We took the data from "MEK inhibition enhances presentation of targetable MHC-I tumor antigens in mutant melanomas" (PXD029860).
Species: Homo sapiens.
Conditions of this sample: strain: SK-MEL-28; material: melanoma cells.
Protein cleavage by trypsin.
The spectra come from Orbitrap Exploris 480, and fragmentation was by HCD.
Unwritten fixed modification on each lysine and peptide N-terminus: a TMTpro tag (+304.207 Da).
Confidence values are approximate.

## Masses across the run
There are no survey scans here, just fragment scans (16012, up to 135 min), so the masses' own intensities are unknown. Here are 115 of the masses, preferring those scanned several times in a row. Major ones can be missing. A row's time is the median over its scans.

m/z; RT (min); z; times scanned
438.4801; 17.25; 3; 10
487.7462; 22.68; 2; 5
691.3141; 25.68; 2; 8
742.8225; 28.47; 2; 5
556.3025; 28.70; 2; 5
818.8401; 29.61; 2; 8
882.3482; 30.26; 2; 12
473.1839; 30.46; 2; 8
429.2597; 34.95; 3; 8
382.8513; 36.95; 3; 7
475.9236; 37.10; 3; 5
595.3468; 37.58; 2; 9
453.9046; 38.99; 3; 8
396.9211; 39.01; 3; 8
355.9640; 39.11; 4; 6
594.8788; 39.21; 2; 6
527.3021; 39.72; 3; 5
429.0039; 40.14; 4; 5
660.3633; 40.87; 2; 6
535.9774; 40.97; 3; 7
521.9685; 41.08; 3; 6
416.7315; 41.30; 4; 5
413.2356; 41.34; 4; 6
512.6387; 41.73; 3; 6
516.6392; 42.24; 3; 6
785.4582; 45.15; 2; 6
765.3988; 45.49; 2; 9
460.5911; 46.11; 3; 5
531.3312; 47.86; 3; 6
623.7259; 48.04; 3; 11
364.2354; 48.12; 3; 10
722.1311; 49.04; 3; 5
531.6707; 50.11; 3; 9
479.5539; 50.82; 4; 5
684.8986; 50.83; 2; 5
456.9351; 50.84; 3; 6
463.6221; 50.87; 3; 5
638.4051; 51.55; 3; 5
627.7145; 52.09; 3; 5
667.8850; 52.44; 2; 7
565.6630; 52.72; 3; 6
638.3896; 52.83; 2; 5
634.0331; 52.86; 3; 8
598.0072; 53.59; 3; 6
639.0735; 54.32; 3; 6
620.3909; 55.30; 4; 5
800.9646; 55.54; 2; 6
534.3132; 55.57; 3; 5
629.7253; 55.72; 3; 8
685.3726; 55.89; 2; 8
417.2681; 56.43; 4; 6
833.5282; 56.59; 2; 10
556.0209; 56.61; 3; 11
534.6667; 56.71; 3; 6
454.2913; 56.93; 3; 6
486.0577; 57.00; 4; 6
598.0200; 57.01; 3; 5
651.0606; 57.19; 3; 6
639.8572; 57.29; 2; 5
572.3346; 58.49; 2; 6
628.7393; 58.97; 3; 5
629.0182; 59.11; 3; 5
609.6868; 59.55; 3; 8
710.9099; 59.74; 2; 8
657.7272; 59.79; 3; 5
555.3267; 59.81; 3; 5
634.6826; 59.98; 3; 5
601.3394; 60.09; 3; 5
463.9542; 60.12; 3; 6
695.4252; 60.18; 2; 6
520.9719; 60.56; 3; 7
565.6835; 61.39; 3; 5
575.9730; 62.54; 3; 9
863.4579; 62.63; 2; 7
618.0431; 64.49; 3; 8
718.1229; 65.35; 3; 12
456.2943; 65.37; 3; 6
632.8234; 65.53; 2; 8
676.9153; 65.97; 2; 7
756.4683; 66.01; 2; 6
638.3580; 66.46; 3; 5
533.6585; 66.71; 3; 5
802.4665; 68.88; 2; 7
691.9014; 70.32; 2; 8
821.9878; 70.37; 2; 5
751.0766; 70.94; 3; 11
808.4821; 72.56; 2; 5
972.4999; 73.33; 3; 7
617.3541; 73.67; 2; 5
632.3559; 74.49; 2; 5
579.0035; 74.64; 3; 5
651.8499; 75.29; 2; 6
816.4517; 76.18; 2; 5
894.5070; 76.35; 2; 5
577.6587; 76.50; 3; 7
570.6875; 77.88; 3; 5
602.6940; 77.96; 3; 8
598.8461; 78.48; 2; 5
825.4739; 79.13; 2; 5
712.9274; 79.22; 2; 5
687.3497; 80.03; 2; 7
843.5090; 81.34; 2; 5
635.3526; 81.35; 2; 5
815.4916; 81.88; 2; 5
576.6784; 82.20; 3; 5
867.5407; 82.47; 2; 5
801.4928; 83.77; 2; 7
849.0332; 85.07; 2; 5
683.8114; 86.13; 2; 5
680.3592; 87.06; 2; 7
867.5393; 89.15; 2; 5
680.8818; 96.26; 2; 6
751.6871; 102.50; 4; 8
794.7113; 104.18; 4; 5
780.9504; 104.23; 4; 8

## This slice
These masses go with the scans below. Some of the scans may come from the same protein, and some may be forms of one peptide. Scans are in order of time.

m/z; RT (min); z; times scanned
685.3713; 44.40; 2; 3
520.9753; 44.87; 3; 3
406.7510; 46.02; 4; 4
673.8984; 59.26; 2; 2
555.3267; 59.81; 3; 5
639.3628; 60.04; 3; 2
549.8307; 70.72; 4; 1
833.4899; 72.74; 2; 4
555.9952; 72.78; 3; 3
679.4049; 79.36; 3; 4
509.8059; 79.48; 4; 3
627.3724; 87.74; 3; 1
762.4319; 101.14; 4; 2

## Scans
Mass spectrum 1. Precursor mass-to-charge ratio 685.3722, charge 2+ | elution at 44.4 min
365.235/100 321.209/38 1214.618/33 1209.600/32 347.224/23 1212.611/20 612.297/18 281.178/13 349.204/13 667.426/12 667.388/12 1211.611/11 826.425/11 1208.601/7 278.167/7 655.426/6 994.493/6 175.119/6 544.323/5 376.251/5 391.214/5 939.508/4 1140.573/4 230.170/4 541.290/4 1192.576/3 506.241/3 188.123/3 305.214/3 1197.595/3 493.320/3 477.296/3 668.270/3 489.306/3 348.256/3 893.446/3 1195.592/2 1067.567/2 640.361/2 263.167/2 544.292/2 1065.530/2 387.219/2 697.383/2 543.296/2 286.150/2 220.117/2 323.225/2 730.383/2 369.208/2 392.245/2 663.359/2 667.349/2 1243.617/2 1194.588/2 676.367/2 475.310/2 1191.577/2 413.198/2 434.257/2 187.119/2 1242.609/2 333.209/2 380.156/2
Interpreted peaks: 175.119 y1, 286.150 y2-NH3, 305.214 intact tag, 348.256 a1, 376.251 b1, 477.296 b2, 544.323 y4, 640.361 b3, 676.367 precursor-H2O++, 697.383 b4, 730.383 y6, 826.425 b5, 893.446 y7, 939.508 b6, 994.493 y8, 1067.567 b7
Candidates, best first:
#1 ATYGELQQR, 90%
Protein: Plectin (PLEC, Q15149)

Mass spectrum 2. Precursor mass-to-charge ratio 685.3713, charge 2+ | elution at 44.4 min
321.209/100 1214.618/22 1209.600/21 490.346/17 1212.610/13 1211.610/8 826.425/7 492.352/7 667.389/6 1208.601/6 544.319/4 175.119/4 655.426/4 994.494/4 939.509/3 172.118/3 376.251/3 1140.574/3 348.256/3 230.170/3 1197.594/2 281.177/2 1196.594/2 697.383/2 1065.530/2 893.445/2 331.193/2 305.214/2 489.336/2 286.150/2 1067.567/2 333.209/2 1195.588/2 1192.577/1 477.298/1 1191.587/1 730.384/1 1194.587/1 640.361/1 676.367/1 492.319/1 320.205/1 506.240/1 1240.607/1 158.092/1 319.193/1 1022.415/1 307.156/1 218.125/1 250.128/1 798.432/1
Same precursor as scan 1 and at about the same time. Recurring here: scan 1's b5, b6, b7, y1, y4, y6, y7 and y8.
Interpreted peaks: 158.092 y1-NH3, 175.119 y1, 286.150 y2-NH3, 305.214 intact tag, 348.256 a1, 376.251 b1, 477.298 b2, 544.319 y4, 640.361 b3, 676.367 precursor-H2O++, 697.383 b4, 730.384 y6, 798.432 a5, 826.425 b5, 893.445 y7, 939.509 b6, 994.494 y8, 1067.567 b7
Candidates, best first:
#1 ATYGELQQR, 90%
Protein: Plectin (PLEC, Q15149)

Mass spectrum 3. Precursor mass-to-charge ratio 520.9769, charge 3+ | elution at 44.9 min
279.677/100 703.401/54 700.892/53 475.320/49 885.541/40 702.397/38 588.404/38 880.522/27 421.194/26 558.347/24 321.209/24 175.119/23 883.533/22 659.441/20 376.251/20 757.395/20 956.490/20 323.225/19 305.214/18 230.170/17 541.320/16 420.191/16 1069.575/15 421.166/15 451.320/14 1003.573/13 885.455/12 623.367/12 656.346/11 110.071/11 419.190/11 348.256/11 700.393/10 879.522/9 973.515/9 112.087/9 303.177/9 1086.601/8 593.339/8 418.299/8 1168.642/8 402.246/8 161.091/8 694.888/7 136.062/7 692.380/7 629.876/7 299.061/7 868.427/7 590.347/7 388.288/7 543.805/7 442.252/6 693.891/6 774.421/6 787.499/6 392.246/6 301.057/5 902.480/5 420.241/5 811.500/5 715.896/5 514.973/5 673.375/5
Interpreted peaks: 112.087 imm. R-NH3, 175.119 y1, 279.677 y4++, 303.177 y2, 305.214 intact tag, 348.256 a1, 376.251 b1, 442.252 y3-NH3, 475.320 b2, 514.973 precursor-H2O+++, 541.320 y4-NH3, 543.805 y9++, 558.347 y4, 588.404 b3, 593.339 y10++, 629.876 b9++, 656.346 y5-NH3, 659.441 b4, 673.375 y5, 757.395 y6-NH3, 774.421 y6, 787.499 b5, 885.455 y7-NH3, 902.480 y7, 956.490 y8-NH3, 973.515 y8, 1003.573 b7, 1069.575 y9-NH3, 1086.601 y9, 1168.642 y10-NH3
Candidates, best first:
#1 AVLAQTDVRQR, 99%
Protein: Plectin (PLEC, Q15149)

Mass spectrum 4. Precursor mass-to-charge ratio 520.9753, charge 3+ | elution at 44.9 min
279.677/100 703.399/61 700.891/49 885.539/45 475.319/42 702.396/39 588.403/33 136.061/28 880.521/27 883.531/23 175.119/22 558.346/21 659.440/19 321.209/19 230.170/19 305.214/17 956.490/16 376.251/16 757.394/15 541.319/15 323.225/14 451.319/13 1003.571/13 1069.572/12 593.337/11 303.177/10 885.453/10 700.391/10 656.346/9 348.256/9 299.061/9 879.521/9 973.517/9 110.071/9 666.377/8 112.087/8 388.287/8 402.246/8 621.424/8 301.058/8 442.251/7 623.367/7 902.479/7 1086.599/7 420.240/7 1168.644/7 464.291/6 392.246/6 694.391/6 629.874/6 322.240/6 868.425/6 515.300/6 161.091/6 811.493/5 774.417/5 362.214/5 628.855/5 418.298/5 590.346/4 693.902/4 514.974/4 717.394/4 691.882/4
The same precursor as scan 3 and at about the same time. Shared peaks include that scan's y2, y4, y4++, y6, y7, y8, y9 and y10++.
Interpreted peaks: 112.087 imm. R-NH3, 175.119 y1, 279.677 y4++, 303.177 y2, 305.214 intact tag, 348.256 a1, 376.251 b1, 442.251 y3-NH3, 475.319 b2, 514.974 precursor-H2O+++, 515.300 precursor-NH3+++, 541.319 y4-NH3, 558.346 y4, 588.403 b3, 593.337 y10++, 629.874 b9++, 656.346 y5-NH3, 659.440 b4, 693.902 b10++, 757.394 y6-NH3, 774.417 y6, 885.453 y7-NH3, 902.479 y7, 956.490 y8-NH3, 973.517 y8, 1003.571 b7, 1069.572 y9-NH3, 1086.599 y9, 1168.644 y10-NH3
Candidates, best first:
#1 AVLAQTDVRQR, 99%
Protein: Plectin (PLEC, Q15149)

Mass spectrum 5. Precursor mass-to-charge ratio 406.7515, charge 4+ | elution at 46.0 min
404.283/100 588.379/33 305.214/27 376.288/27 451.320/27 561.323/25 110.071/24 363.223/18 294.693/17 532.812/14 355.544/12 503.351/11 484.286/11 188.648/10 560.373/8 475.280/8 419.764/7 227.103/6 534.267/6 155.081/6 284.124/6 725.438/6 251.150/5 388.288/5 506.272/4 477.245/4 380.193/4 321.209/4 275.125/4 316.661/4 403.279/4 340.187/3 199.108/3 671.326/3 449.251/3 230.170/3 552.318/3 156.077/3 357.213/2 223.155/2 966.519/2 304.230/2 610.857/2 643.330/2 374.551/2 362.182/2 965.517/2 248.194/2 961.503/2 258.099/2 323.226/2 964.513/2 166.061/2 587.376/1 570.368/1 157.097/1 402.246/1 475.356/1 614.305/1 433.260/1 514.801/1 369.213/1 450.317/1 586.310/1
Interpreted peaks: 110.071 imm. H, 155.081 GP internal, 157.097 VG internal, 199.108 PE-CO internal, 223.155 LH-CO internal, 227.103 PE internal, 251.150 LH internal, 275.125 HH internal, 284.124 GPE internal, 294.693 y2++, 305.214 intact tag, 340.187 PEL internal, 355.544 y6+++, 362.182 ELH-H2O internal, 363.223 y3++, 374.551 y7+++, 376.288 a1, 380.193 ELH internal, 402.246 precursor-H2O++++, 404.283 b1, 419.764 y4++, 451.320 y1, 475.280 y5-H2O++, 475.356 a2, 477.245 PELH internal, 484.286 y5++, 503.351 b2, 532.812 y6++, 552.318 y7-H2O++, 560.373 b3, 561.323 y7++, 570.368 y2-H2O, 588.379 y2, 610.857 y8++, 614.305 PELHH internal, 725.438 y3
Candidates, best first:
#1 VVGPELHHK, 99%
Protein: Plectin (PLEC, Q15149)

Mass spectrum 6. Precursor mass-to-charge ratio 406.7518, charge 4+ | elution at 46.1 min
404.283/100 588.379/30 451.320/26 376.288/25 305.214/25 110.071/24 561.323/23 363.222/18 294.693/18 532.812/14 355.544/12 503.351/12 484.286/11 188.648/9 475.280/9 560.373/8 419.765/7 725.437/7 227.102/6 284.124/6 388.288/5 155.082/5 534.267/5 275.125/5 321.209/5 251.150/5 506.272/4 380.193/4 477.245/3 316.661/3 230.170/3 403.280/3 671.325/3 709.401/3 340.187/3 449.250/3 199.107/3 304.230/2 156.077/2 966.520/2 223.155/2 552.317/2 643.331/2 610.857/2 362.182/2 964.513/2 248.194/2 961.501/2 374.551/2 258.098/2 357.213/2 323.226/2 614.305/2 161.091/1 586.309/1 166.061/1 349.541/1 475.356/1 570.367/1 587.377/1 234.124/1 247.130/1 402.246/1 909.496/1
The same precursor as scan 5 and at about the same time. The peaks in common include scan 5's y3++, y4++, y5++, y6++, y6+++, y7++, y7+++ and y8++.
Interpreted peaks: 110.071 imm. H, 155.082 GP internal, 199.107 PE-CO internal, 223.155 LH-CO internal, 227.102 PE internal, 247.130 HH-CO internal, 251.150 LH internal, 275.125 HH internal, 284.124 GPE internal, 294.693 y2++, 305.214 intact tag, 340.187 PEL internal, 355.544 y6+++, 362.182 ELH-H2O internal, 363.222 y3++, 374.551 y7+++, 376.288 a1, 380.193 ELH internal, 402.246 precursor-H2O++++, 404.283 b1, 419.765 y4++, 451.320 y1, 475.280 y5-H2O++, 475.356 a2, 477.245 PELH internal, 484.286 y5++, 503.351 b2, 532.812 y6++, 552.317 y7-H2O++, 560.373 b3, 561.323 y7++, 570.367 y2-H2O, 588.379 y2, 610.857 y8++, 614.305 PELHH internal, 725.437 y3
Candidates, best first:
#1 VVGPELHHK, 99%
Protein: Plectin (PLEC, Q15149)

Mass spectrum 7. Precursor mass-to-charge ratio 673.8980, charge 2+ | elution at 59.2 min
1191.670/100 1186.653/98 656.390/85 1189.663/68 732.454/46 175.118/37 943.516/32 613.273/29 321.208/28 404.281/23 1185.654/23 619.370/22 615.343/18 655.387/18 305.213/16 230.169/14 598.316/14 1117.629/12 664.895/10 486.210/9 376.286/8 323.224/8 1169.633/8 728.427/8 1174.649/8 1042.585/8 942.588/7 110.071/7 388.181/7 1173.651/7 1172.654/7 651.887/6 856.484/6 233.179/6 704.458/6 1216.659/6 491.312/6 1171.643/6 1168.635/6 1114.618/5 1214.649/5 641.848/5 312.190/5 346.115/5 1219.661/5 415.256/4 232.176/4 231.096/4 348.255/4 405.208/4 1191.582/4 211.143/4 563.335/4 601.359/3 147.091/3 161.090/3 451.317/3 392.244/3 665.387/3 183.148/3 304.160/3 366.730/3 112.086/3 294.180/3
Interpreted peaks: 112.086 imm. R-NH3, 175.118 y1, 294.180 PLT-H2O internal, 304.160 y2, 305.213 intact tag, 312.190 PLT internal, 376.286 a1, 388.181 y3-NH3, 404.281 b1, 405.208 y3, 491.312 b2, 598.316 y5-NH3, 601.359 b3-H2O, 615.343 y5, 619.370 b3, 664.895 precursor-H2O++, 665.387 precursor-NH3++, 704.458 a4, 728.427 y6, 732.454 b4, 856.484 y7, 942.588 b6, 943.516 y8
Candidates, best first:
#1 VSQLPLTER, 99%
Protein: Condensin complex subunit 1 (NCAPD2, Q15021)

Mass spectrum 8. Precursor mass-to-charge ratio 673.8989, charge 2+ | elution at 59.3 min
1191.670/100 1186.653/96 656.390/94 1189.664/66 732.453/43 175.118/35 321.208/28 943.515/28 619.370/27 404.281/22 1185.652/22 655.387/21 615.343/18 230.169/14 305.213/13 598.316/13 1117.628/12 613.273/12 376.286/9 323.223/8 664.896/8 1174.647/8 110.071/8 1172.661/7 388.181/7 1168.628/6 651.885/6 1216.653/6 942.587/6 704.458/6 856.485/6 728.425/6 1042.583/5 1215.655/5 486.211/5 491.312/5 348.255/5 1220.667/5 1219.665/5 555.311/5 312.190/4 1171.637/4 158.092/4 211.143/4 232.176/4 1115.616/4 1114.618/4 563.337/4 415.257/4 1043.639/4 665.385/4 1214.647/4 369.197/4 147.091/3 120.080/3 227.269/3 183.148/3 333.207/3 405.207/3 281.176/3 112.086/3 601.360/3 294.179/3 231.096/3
The same precursor as scan 7 and at about the same time. Shared peaks include scan 7's b4, b6, y1, y3, y5, y6, y7 and y8.
Interpreted peaks: 112.086 imm. R-NH3, 158.092 y1-NH3, 175.118 y1, 294.179 PLT-H2O internal, 305.213 intact tag, 312.190 PLT internal, 376.286 a1, 388.181 y3-NH3, 404.281 b1, 405.207 y3, 491.312 b2, 598.316 y5-NH3, 601.360 b3-H2O, 615.343 y5, 619.370 b3, 664.896 precursor-H2O++, 665.385 precursor-NH3++, 704.458 a4, 728.425 y6, 732.453 b4, 856.485 y7, 942.587 b6, 943.515 y8, 1043.639 b7
Candidates, best first:
#1 VSQLPLTER, 99%
Protein: Condensin complex subunit 1 (NCAPD2, Q15021)

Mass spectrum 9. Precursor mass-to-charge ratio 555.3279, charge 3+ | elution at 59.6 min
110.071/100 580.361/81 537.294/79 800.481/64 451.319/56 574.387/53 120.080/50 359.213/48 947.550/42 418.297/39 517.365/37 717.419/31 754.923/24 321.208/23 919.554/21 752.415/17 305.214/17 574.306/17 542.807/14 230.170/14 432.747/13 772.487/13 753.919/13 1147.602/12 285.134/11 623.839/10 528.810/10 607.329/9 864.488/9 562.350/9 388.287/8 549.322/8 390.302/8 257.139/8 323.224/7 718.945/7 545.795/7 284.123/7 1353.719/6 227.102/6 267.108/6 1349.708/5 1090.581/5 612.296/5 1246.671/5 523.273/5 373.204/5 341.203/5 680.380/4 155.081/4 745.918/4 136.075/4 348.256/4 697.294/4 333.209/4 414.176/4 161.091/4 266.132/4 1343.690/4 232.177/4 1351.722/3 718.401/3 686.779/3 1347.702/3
Interpreted peaks: 110.071 imm. H, 120.080 imm. F, 155.081 GP internal, 227.102 PE internal, 257.139 FH-CO internal, 267.108 HE internal, 284.123 GPE internal, 285.134 FH internal, 305.214 intact tag, 359.213 y3++, 390.302 a1, 414.176 EFH internal, 418.297 b1, 432.747 y4++, 451.319 y1, 517.365 b2, 542.807 b7++, 545.795 y6++, 549.322 precursor-H2O+++, 562.350 y2-H2O, 574.306 y7++, 574.387 b3, 580.361 y2, 607.329 b8++, 623.839 y8++, 717.419 y3, 772.487 a5, 800.481 b5, 864.488 y4, 919.554 a6, 947.550 b6, 1090.581 y6, 1147.602 y7, 1246.671 y8
Candidates, best first:
#1 LVGPEFHEK, 99%
Protein: Plectin (PLEC, Q15149)

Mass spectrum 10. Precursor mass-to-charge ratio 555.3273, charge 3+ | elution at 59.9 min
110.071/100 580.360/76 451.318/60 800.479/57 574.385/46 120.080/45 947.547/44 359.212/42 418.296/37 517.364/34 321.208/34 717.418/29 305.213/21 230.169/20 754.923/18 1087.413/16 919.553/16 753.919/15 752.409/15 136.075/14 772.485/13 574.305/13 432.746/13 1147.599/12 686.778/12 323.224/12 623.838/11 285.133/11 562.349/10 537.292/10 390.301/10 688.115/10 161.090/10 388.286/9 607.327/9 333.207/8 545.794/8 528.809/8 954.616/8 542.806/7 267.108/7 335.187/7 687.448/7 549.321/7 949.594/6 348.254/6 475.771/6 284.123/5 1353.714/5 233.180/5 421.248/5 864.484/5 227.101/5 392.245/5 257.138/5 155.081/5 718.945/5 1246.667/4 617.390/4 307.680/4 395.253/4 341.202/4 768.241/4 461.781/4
The same precursor as scan 9 and at about the same time. Shared peaks include that scan's y3++, y4, y4++, y6++, y7, y7++, y8 and y8++.
Interpreted peaks: 110.071 imm. H, 120.080 imm. F, 155.081 GP internal, 227.101 PE internal, 257.138 FH-CO internal, 267.108 HE internal, 284.123 GPE internal, 285.133 FH internal, 305.213 intact tag, 359.212 y3++, 390.301 a1, 418.296 b1, 432.746 y4++, 451.318 y1, 517.364 b2, 542.806 b7++, 545.794 y6++, 549.321 precursor-H2O+++, 562.349 y2-H2O, 574.305 y7++, 574.385 b3, 580.360 y2, 607.327 b8++, 623.838 y8++, 717.418 y3, 772.485 a5, 800.479 b5, 864.484 y4, 919.553 a6, 947.547 b6, 1147.599 y7, 1246.667 y8
Candidates, best first:
#1 LVGPEFHEK, 99%
Protein: Plectin (PLEC, Q15149)

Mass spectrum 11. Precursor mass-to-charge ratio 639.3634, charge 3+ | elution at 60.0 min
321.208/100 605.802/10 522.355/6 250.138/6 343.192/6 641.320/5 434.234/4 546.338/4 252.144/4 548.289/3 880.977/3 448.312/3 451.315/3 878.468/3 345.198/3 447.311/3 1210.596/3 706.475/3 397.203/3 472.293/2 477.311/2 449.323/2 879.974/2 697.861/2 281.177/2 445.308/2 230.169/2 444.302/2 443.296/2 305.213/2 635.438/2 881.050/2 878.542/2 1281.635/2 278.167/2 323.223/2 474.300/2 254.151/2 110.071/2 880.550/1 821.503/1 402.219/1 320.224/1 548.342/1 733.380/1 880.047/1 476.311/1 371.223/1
Interpreted peaks: 305.213 intact tag, 434.234 b4++, 451.315 y1, 522.355 y2, 548.289 b6++, 605.802 b7++, 635.438 y3, 641.320 b8++, 697.861 b9++, 706.475 y4, 733.380 b10++, 821.503 y5, 1210.596 b7, 1281.635 b8
Candidates, best first:
#1 RQYDIDDAIAK, 99%
Protein: Plectin (PLEC, Q15149)

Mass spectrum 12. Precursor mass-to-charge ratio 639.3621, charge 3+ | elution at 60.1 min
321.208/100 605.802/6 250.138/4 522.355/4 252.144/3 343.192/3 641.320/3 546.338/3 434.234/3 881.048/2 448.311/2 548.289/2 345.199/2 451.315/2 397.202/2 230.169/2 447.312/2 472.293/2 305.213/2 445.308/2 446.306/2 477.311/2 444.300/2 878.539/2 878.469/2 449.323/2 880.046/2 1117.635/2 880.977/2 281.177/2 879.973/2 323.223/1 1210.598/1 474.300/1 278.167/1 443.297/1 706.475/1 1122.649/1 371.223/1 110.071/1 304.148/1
The same precursor as scan 11 and at about the same time. Recurring here: scan 11's b4++, b6++, b7, b7++, b8++, y1, y2 and y4.
Interpreted peaks: 305.213 intact tag, 434.234 b4++, 451.315 y1, 522.355 y2, 548.289 b6++, 605.802 b7++, 641.320 b8++, 706.475 y4, 1210.598 b7
Candidates, best first:
#1 RQYDIDDAIAK, 85%
#2 other, 15%
Protein: Plectin (PLEC, Q15149)

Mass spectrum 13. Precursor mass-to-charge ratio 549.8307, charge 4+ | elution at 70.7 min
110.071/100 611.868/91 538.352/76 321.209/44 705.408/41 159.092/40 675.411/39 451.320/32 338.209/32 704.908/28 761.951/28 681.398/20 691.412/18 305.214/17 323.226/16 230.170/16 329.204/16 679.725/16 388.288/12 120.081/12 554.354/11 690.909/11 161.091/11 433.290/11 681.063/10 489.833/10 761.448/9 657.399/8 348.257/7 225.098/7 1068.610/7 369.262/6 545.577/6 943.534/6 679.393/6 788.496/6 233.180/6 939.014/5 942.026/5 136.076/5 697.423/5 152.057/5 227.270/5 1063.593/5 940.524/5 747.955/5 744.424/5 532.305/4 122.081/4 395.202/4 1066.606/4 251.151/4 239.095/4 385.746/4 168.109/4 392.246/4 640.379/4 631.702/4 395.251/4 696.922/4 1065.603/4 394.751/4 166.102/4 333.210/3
Interpreted peaks: 110.071 imm. H, 159.092 imm. W, 225.098 HS internal, 251.151 LH internal, 305.214 intact tag, 329.204 y3-H2O++, 338.209 y3++, 369.262 b1++, 385.746 y4-H2O++, 394.751 y4++, 433.290 b2++, 451.320 y1, 489.833 b3++, 538.352 y2, 545.577 precursor-NH3++++, 554.354 b4++, 611.868 b5++, 657.399 y3-H2O, 675.411 y3, 704.908 b6++, 705.408 b6++ M+1, 761.448 b7++, 788.496 y4
Candidates, best first:
#1 KQLEDWLHSK, 99%
Protein: DNA repair protein RAD50 (RAD50, Q92878)

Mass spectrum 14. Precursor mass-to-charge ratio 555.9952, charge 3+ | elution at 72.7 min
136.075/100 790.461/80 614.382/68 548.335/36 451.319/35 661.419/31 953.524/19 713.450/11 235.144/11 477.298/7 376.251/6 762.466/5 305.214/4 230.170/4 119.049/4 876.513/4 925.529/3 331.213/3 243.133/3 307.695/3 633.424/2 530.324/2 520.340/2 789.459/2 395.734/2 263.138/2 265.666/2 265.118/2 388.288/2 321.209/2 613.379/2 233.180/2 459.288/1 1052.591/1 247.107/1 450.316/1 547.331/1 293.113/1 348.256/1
Interpreted peaks: 136.075 imm. Y, 235.144 YV-CO internal, 243.133 LE internal, 263.138 YV internal, 265.118 EY-CO internal, 293.113 EY internal, 305.214 intact tag, 307.695 y2++, 348.256 a1, 376.251 b1, 451.319 y1, 459.288 b2-H2O, 477.298 b2, 520.340 a3, 530.324 b3-H2O, 548.335 b3, 614.382 y2, 633.424 a4, 661.419 b4, 713.450 y3, 762.466 a5, 790.461 b5, 876.513 y4, 925.529 a6, 953.524 b6, 1052.591 b7
Candidates, best first:
#1 ATALEYVYK, 99%
Protein: Biogenesis of lysosome-related organelles complex 1 subunit 1 (BLOC1S1, P78537)

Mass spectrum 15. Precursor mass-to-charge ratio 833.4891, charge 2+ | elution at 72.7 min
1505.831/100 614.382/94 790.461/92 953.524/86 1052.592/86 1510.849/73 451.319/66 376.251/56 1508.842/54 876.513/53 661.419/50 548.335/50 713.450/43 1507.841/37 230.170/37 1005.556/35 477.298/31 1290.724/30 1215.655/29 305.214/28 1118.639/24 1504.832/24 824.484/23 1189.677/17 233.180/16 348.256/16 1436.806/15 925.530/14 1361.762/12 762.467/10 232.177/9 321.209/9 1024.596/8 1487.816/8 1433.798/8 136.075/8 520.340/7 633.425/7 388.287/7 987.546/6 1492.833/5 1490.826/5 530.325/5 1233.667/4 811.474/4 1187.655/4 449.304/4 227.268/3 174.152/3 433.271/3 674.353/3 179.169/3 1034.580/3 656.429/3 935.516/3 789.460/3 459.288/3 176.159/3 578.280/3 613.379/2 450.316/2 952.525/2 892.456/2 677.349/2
Same neutral mass as scan 14, at another charge and at about the same time. Recurring here: scan 14's b4, b5, b6, b7, y1, y2, y3 and y4.
Interpreted peaks: 136.075 imm. Y, 305.214 intact tag, 348.256 a1, 376.251 b1, 449.304 a2, 451.319 y1, 459.288 b2-H2O, 477.298 b2, 520.340 a3, 530.325 b3-H2O, 548.335 b3, 614.382 y2, 633.425 a4, 661.419 b4, 713.450 y3, 762.467 a5, 790.461 b5, 824.484 precursor-H2O++, 876.513 y4, 925.530 a6, 935.516 b6-H2O, 953.524 b6, 987.546 y5-H2O, 1005.556 y5, 1024.596 a7, 1034.580 b7-H2O, 1052.592 b7, 1118.639 y6, 1187.655 a8, 1189.677 y7, 1215.655 b8, 1290.724 y8
Candidates, best first:
#1 ATALEYVYK, 99%
Protein: Biogenesis of lysosome-related organelles complex 1 subunit 1 (BLOC1S1, P78537)

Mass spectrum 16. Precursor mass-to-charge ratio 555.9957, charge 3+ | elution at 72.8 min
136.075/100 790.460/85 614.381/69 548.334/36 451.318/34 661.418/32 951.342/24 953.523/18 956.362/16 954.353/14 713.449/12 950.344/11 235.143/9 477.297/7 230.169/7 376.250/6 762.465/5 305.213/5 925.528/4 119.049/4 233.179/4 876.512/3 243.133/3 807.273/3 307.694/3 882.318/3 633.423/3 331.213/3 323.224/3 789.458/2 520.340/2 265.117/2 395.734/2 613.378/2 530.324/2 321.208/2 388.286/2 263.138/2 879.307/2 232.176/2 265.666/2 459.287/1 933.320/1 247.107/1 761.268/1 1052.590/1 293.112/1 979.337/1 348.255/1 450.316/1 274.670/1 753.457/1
Same precursor as scan 14 and at about the same time. Shared peaks include that scan's b5, b6, b7, y1, y2, y2++, y3 and y4.
Interpreted peaks: 136.075 imm. Y, 235.143 YV-CO internal, 243.133 LE internal, 263.138 YV internal, 265.117 EY-CO internal, 293.112 EY internal, 305.213 intact tag, 307.694 y2++, 348.255 a1, 376.250 b1, 451.318 y1, 459.287 b2-H2O, 477.297 b2, 520.340 a3, 530.324 b3-H2O, 548.334 b3, 614.381 y2, 633.423 a4, 661.418 b4, 713.449 y3, 762.465 a5, 790.460 b5, 876.512 y4, 925.528 a6, 953.523 b6, 1052.590 b7
Candidates, best first:
#1 ATALEYVYK, 99%
Protein: Biogenesis of lysosome-related organelles complex 1 subunit 1 (BLOC1S1, P78537)

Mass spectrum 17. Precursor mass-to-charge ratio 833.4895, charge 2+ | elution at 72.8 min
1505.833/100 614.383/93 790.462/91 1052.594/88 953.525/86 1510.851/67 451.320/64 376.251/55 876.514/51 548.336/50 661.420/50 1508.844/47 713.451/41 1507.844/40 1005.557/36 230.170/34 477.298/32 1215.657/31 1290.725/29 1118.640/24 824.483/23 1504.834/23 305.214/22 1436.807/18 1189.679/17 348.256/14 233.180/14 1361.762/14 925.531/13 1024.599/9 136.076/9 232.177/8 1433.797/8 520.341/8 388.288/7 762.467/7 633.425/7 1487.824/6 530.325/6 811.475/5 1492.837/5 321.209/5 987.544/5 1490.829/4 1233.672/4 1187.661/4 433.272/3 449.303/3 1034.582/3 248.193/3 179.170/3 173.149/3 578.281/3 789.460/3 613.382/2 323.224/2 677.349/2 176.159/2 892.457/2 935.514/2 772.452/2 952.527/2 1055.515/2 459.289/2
Same neutral mass as scan 14, at another charge and at about the same time. Recurring here: that scan's b4, b5, b6, b7, y1, y2, y3 and y4.
Interpreted peaks: 136.076 imm. Y, 305.214 intact tag, 348.256 a1, 376.251 b1, 449.303 a2, 451.320 y1, 459.289 b2-H2O, 477.298 b2, 520.341 a3, 530.325 b3-H2O, 548.336 b3, 614.383 y2, 633.425 a4, 661.420 b4, 713.451 y3, 762.467 a5, 772.452 b5-H2O, 790.462 b5, 824.483 precursor-H2O++, 876.514 y4, 925.531 a6, 935.514 b6-H2O, 953.525 b6, 987.544 y5-H2O, 1005.557 y5, 1024.599 a7, 1034.582 b7-H2O, 1052.594 b7, 1118.640 y6, 1187.661 a8, 1189.679 y7, 1215.657 b8, 1290.725 y8
Candidates, best first:
#1 ATALEYVYK, 99%
Protein: Biogenesis of lysosome-related organelles complex 1 subunit 1 (BLOC1S1, P78537)

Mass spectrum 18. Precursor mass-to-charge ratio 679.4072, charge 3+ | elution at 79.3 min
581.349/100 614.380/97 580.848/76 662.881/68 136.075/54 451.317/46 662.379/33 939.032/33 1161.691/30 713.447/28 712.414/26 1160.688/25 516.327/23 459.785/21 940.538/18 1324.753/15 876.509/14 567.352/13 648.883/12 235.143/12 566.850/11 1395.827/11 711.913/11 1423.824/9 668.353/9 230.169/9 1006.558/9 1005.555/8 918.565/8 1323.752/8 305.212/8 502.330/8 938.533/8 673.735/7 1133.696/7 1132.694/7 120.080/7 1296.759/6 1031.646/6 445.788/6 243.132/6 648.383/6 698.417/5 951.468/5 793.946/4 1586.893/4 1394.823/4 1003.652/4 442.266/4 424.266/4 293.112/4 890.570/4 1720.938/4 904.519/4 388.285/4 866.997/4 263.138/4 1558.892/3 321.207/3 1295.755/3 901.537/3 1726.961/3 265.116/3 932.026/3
Against scan 16, the neutral mass is about 370.23 Da heavier. Shared peaks include scan 16's y1, y2, y3 and y4. Shifted by that mass: scan 16's b3 to 918.565 (b6 here), b4 to 1031.646 (b7 here), b5 to 1160.688 (b8 here), b6 to 1323.752 (b9 here).
Interpreted peaks: 136.075 imm. Y, 235.143 YV-CO internal, 243.132 LE internal, 263.138 YV internal, 265.116 EY-CO internal, 293.112 EY internal, 305.212 intact tag, 424.266 b5++, 451.317 y1, 459.785 b6++, 516.327 b7++, 580.848 b8++, 581.349 b8++ M+1, 614.380 y2, 662.379 b9++, 711.913 b10++, 713.447 y3, 876.509 y4, 890.570 a6, 901.537 b6-NH3, 918.565 b6, 1003.652 a7, 1005.555 y5, 1006.558 y5 M+1, 1031.646 b7, 1132.694 a8, 1133.696 a8 M+1, 1160.688 b8, 1161.691 b8 M+1, 1295.755 a9, 1323.752 b9
Candidates, best first:
#1 RTIATALEYVYK, 99%
Protein: Biogenesis of lysosome-related organelles complex 1 subunit 1 (BLOC1S1, P78537)

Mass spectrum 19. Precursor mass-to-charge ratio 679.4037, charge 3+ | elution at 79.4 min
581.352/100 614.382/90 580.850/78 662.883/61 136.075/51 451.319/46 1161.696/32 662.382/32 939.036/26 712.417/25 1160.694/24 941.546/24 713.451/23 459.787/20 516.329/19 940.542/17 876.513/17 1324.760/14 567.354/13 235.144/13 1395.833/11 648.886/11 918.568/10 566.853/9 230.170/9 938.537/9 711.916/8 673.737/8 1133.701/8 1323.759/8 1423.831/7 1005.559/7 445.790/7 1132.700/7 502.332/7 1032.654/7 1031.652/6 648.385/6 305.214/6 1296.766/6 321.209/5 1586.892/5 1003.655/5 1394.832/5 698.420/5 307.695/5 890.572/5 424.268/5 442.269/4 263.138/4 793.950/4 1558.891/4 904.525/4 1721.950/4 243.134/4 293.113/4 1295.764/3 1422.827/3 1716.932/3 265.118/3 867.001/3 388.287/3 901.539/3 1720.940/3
Same precursor as scan 18 and at about the same time. Shared peaks include that scan's b9, b9++, b10++, y1, y2, y3, y4 and y5.
Interpreted peaks: 136.075 imm. Y, 235.144 YV-CO internal, 243.134 LE internal, 263.138 YV internal, 265.118 EY-CO internal, 293.113 EY internal, 305.214 intact tag, 307.695 y2++, 424.268 b5++, 451.319 y1, 459.787 b6++, 516.329 b7++, 580.850 b8++, 581.352 b8++ M+1, 614.382 y2, 662.382 b9++, 711.916 b10++, 713.451 y3, 876.513 y4, 890.572 a6, 901.539 b6-NH3, 918.568 b6, 1003.655 a7, 1005.559 y5, 1031.652 b7, 1032.654 b7 M+1, 1132.700 a8, 1133.701 a8 M+1, 1160.694 b8, 1161.696 b8 M+1, 1295.764 a9, 1323.759 b9, 1394.832 a10, 1422.827 b10
Candidates, best first:
#1 RTIATALEYVYK, 99%
Protein: Biogenesis of lysosome-related organelles complex 1 subunit 1 (BLOC1S1, P78537)

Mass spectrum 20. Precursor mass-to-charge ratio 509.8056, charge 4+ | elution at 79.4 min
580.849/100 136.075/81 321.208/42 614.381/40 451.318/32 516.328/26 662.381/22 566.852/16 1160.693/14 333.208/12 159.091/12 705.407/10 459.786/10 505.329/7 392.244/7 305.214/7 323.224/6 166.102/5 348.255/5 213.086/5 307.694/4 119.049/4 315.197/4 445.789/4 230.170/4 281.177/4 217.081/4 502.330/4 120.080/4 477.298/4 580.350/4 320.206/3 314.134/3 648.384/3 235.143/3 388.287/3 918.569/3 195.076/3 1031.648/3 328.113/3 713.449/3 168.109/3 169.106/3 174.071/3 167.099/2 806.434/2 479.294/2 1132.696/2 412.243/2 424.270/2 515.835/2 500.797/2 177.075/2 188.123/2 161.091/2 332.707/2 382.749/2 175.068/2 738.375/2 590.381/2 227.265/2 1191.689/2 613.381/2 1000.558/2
The same neutral mass as scan 19, at another charge and at about the same time. The peaks in common include scan 19's b7++, b8, b8++, b9++, y1, y2, y2++ and y3.
Interpreted peaks: 136.075 imm. Y, 305.214 intact tag, 307.694 y2++, 424.270 b5++, 451.318 y1, 459.786 b6++, 516.328 b7++, 580.849 b8++, 614.381 y2, 662.381 b9++, 713.449 y3, 918.569 b6, 1031.648 b7, 1132.696 a8, 1160.693 b8
Candidates, best first:
#1 RTIATALEYVYK, 99%
Protein: Biogenesis of lysosome-related organelles complex 1 subunit 1 (BLOC1S1, P78537)

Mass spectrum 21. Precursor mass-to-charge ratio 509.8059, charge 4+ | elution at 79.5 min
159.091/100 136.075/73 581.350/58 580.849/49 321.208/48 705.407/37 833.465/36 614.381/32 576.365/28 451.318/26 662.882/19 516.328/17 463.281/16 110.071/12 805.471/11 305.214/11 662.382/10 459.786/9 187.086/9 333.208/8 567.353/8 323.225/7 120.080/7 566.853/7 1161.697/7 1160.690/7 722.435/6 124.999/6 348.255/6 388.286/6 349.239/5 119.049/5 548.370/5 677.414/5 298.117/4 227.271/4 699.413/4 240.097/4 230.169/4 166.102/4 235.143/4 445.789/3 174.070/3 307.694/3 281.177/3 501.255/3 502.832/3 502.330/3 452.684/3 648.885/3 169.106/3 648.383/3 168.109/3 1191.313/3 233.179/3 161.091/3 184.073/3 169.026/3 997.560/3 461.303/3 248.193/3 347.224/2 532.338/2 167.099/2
The same precursor as scan 20 and at about the same time. Recurring here: scan 20's b6++, b7++, b8, b8++, b9++, y1, y2 and y2++.
Interpreted peaks: 136.075 imm. Y, 305.214 intact tag, 307.694 y2++, 451.318 y1, 459.786 b6++, 516.328 b7++, 580.849 b8++, 581.350 b8++ M+1, 614.381 y2, 662.382 b9++, 1160.690 b8, 1161.697 b8 M+1
Candidates, best first:
#1 RTIATALEYVYK, 99%
Protein: Biogenesis of lysosome-related organelles complex 1 subunit 1 (BLOC1S1, P78537)

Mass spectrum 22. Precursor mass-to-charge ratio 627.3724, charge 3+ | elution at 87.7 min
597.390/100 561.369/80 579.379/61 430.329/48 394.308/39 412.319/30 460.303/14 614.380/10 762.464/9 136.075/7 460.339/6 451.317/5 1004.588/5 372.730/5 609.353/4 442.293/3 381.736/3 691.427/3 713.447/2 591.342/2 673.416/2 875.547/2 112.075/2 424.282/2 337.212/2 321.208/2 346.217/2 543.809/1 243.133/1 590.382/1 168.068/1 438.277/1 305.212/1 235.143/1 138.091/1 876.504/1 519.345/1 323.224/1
Against scan 19, the neutral mass is about 156.09 Da lighter. Recurring here: scan 19's y1, y2, y3 and y4. Shifted by that mass: that scan's b6 to 762.464 (b5 here), b7 to 875.547 (b6 here), b8 to 1004.588 (b7 here).
Interpreted peaks: 136.075 imm. Y, 305.212 intact tag, 451.317 y1, 519.345 b2, 590.382 b3, 614.380 y2, 673.416 b4-H2O, 691.427 b4, 713.447 y3, 762.464 b5, 875.547 b6, 876.504 y4, 1004.588 b7
Candidates, best first:
#1 TIATALEYVYK, 90%
Protein: Biogenesis of lysosome-related organelles complex 1 subunit 1 (BLOC1S1, P78537)

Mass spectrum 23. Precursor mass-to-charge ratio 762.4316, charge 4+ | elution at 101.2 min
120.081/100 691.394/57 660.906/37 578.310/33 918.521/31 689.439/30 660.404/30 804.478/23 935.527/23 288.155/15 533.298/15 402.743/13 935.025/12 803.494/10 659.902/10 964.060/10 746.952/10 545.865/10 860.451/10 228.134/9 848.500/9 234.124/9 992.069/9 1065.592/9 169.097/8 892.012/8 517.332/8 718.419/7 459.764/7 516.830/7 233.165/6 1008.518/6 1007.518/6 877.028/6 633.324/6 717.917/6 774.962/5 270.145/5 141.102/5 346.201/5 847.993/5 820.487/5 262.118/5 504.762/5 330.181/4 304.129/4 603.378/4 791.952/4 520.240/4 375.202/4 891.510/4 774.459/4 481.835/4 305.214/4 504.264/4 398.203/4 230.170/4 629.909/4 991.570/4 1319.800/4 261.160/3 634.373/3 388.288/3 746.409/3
Interpreted peaks: no assignments
Candidates, best first: not identified

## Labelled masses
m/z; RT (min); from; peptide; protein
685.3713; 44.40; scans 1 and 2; ATYGELQQR; PLEC
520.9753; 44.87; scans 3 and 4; AVLAQTDVRQR; PLEC
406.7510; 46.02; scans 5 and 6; VVGPELHHK; PLEC
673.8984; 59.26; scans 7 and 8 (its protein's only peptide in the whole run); VSQLPLTER; NCAPD2 (rests on one peptide)
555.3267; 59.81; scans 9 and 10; LVGPEFHEK; PLEC
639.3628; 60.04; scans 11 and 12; RQYDIDDAIAK; PLEC
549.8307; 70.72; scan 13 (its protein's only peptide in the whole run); KQLEDWLHSK; RAD50 (rests on one peptide)
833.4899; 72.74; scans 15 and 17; ATALEYVYK; BLOC1S1
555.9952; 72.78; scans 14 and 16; ATALEYVYK; BLOC1S1
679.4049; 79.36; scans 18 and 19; RTIATALEYVYK; BLOC1S1
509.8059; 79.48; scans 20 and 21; RTIATALEYVYK; BLOC1S1
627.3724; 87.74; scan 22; TIATALEYVYK; BLOC1S1
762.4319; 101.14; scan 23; unknown; -

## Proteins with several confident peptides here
- Scans 1, 2, 3, 4, 5, 6, 9, 10, 11 and 12: 5 peptides of Plectin (PLEC, Q15149). These scans cover residues 1327-1337, 2895-2903, 3223-3231, 3327-3335 and 4338-4348 of its 4684 residues.
- Scans 14, 15, 16, 17, 18, 19, 20, 21 and 22: 3 peptides of Biogenesis of lysosome-related organelles complex 1 subunit 1 (BLOC1S1, P78537). These scans cover residues 134-145 of its 153 residues.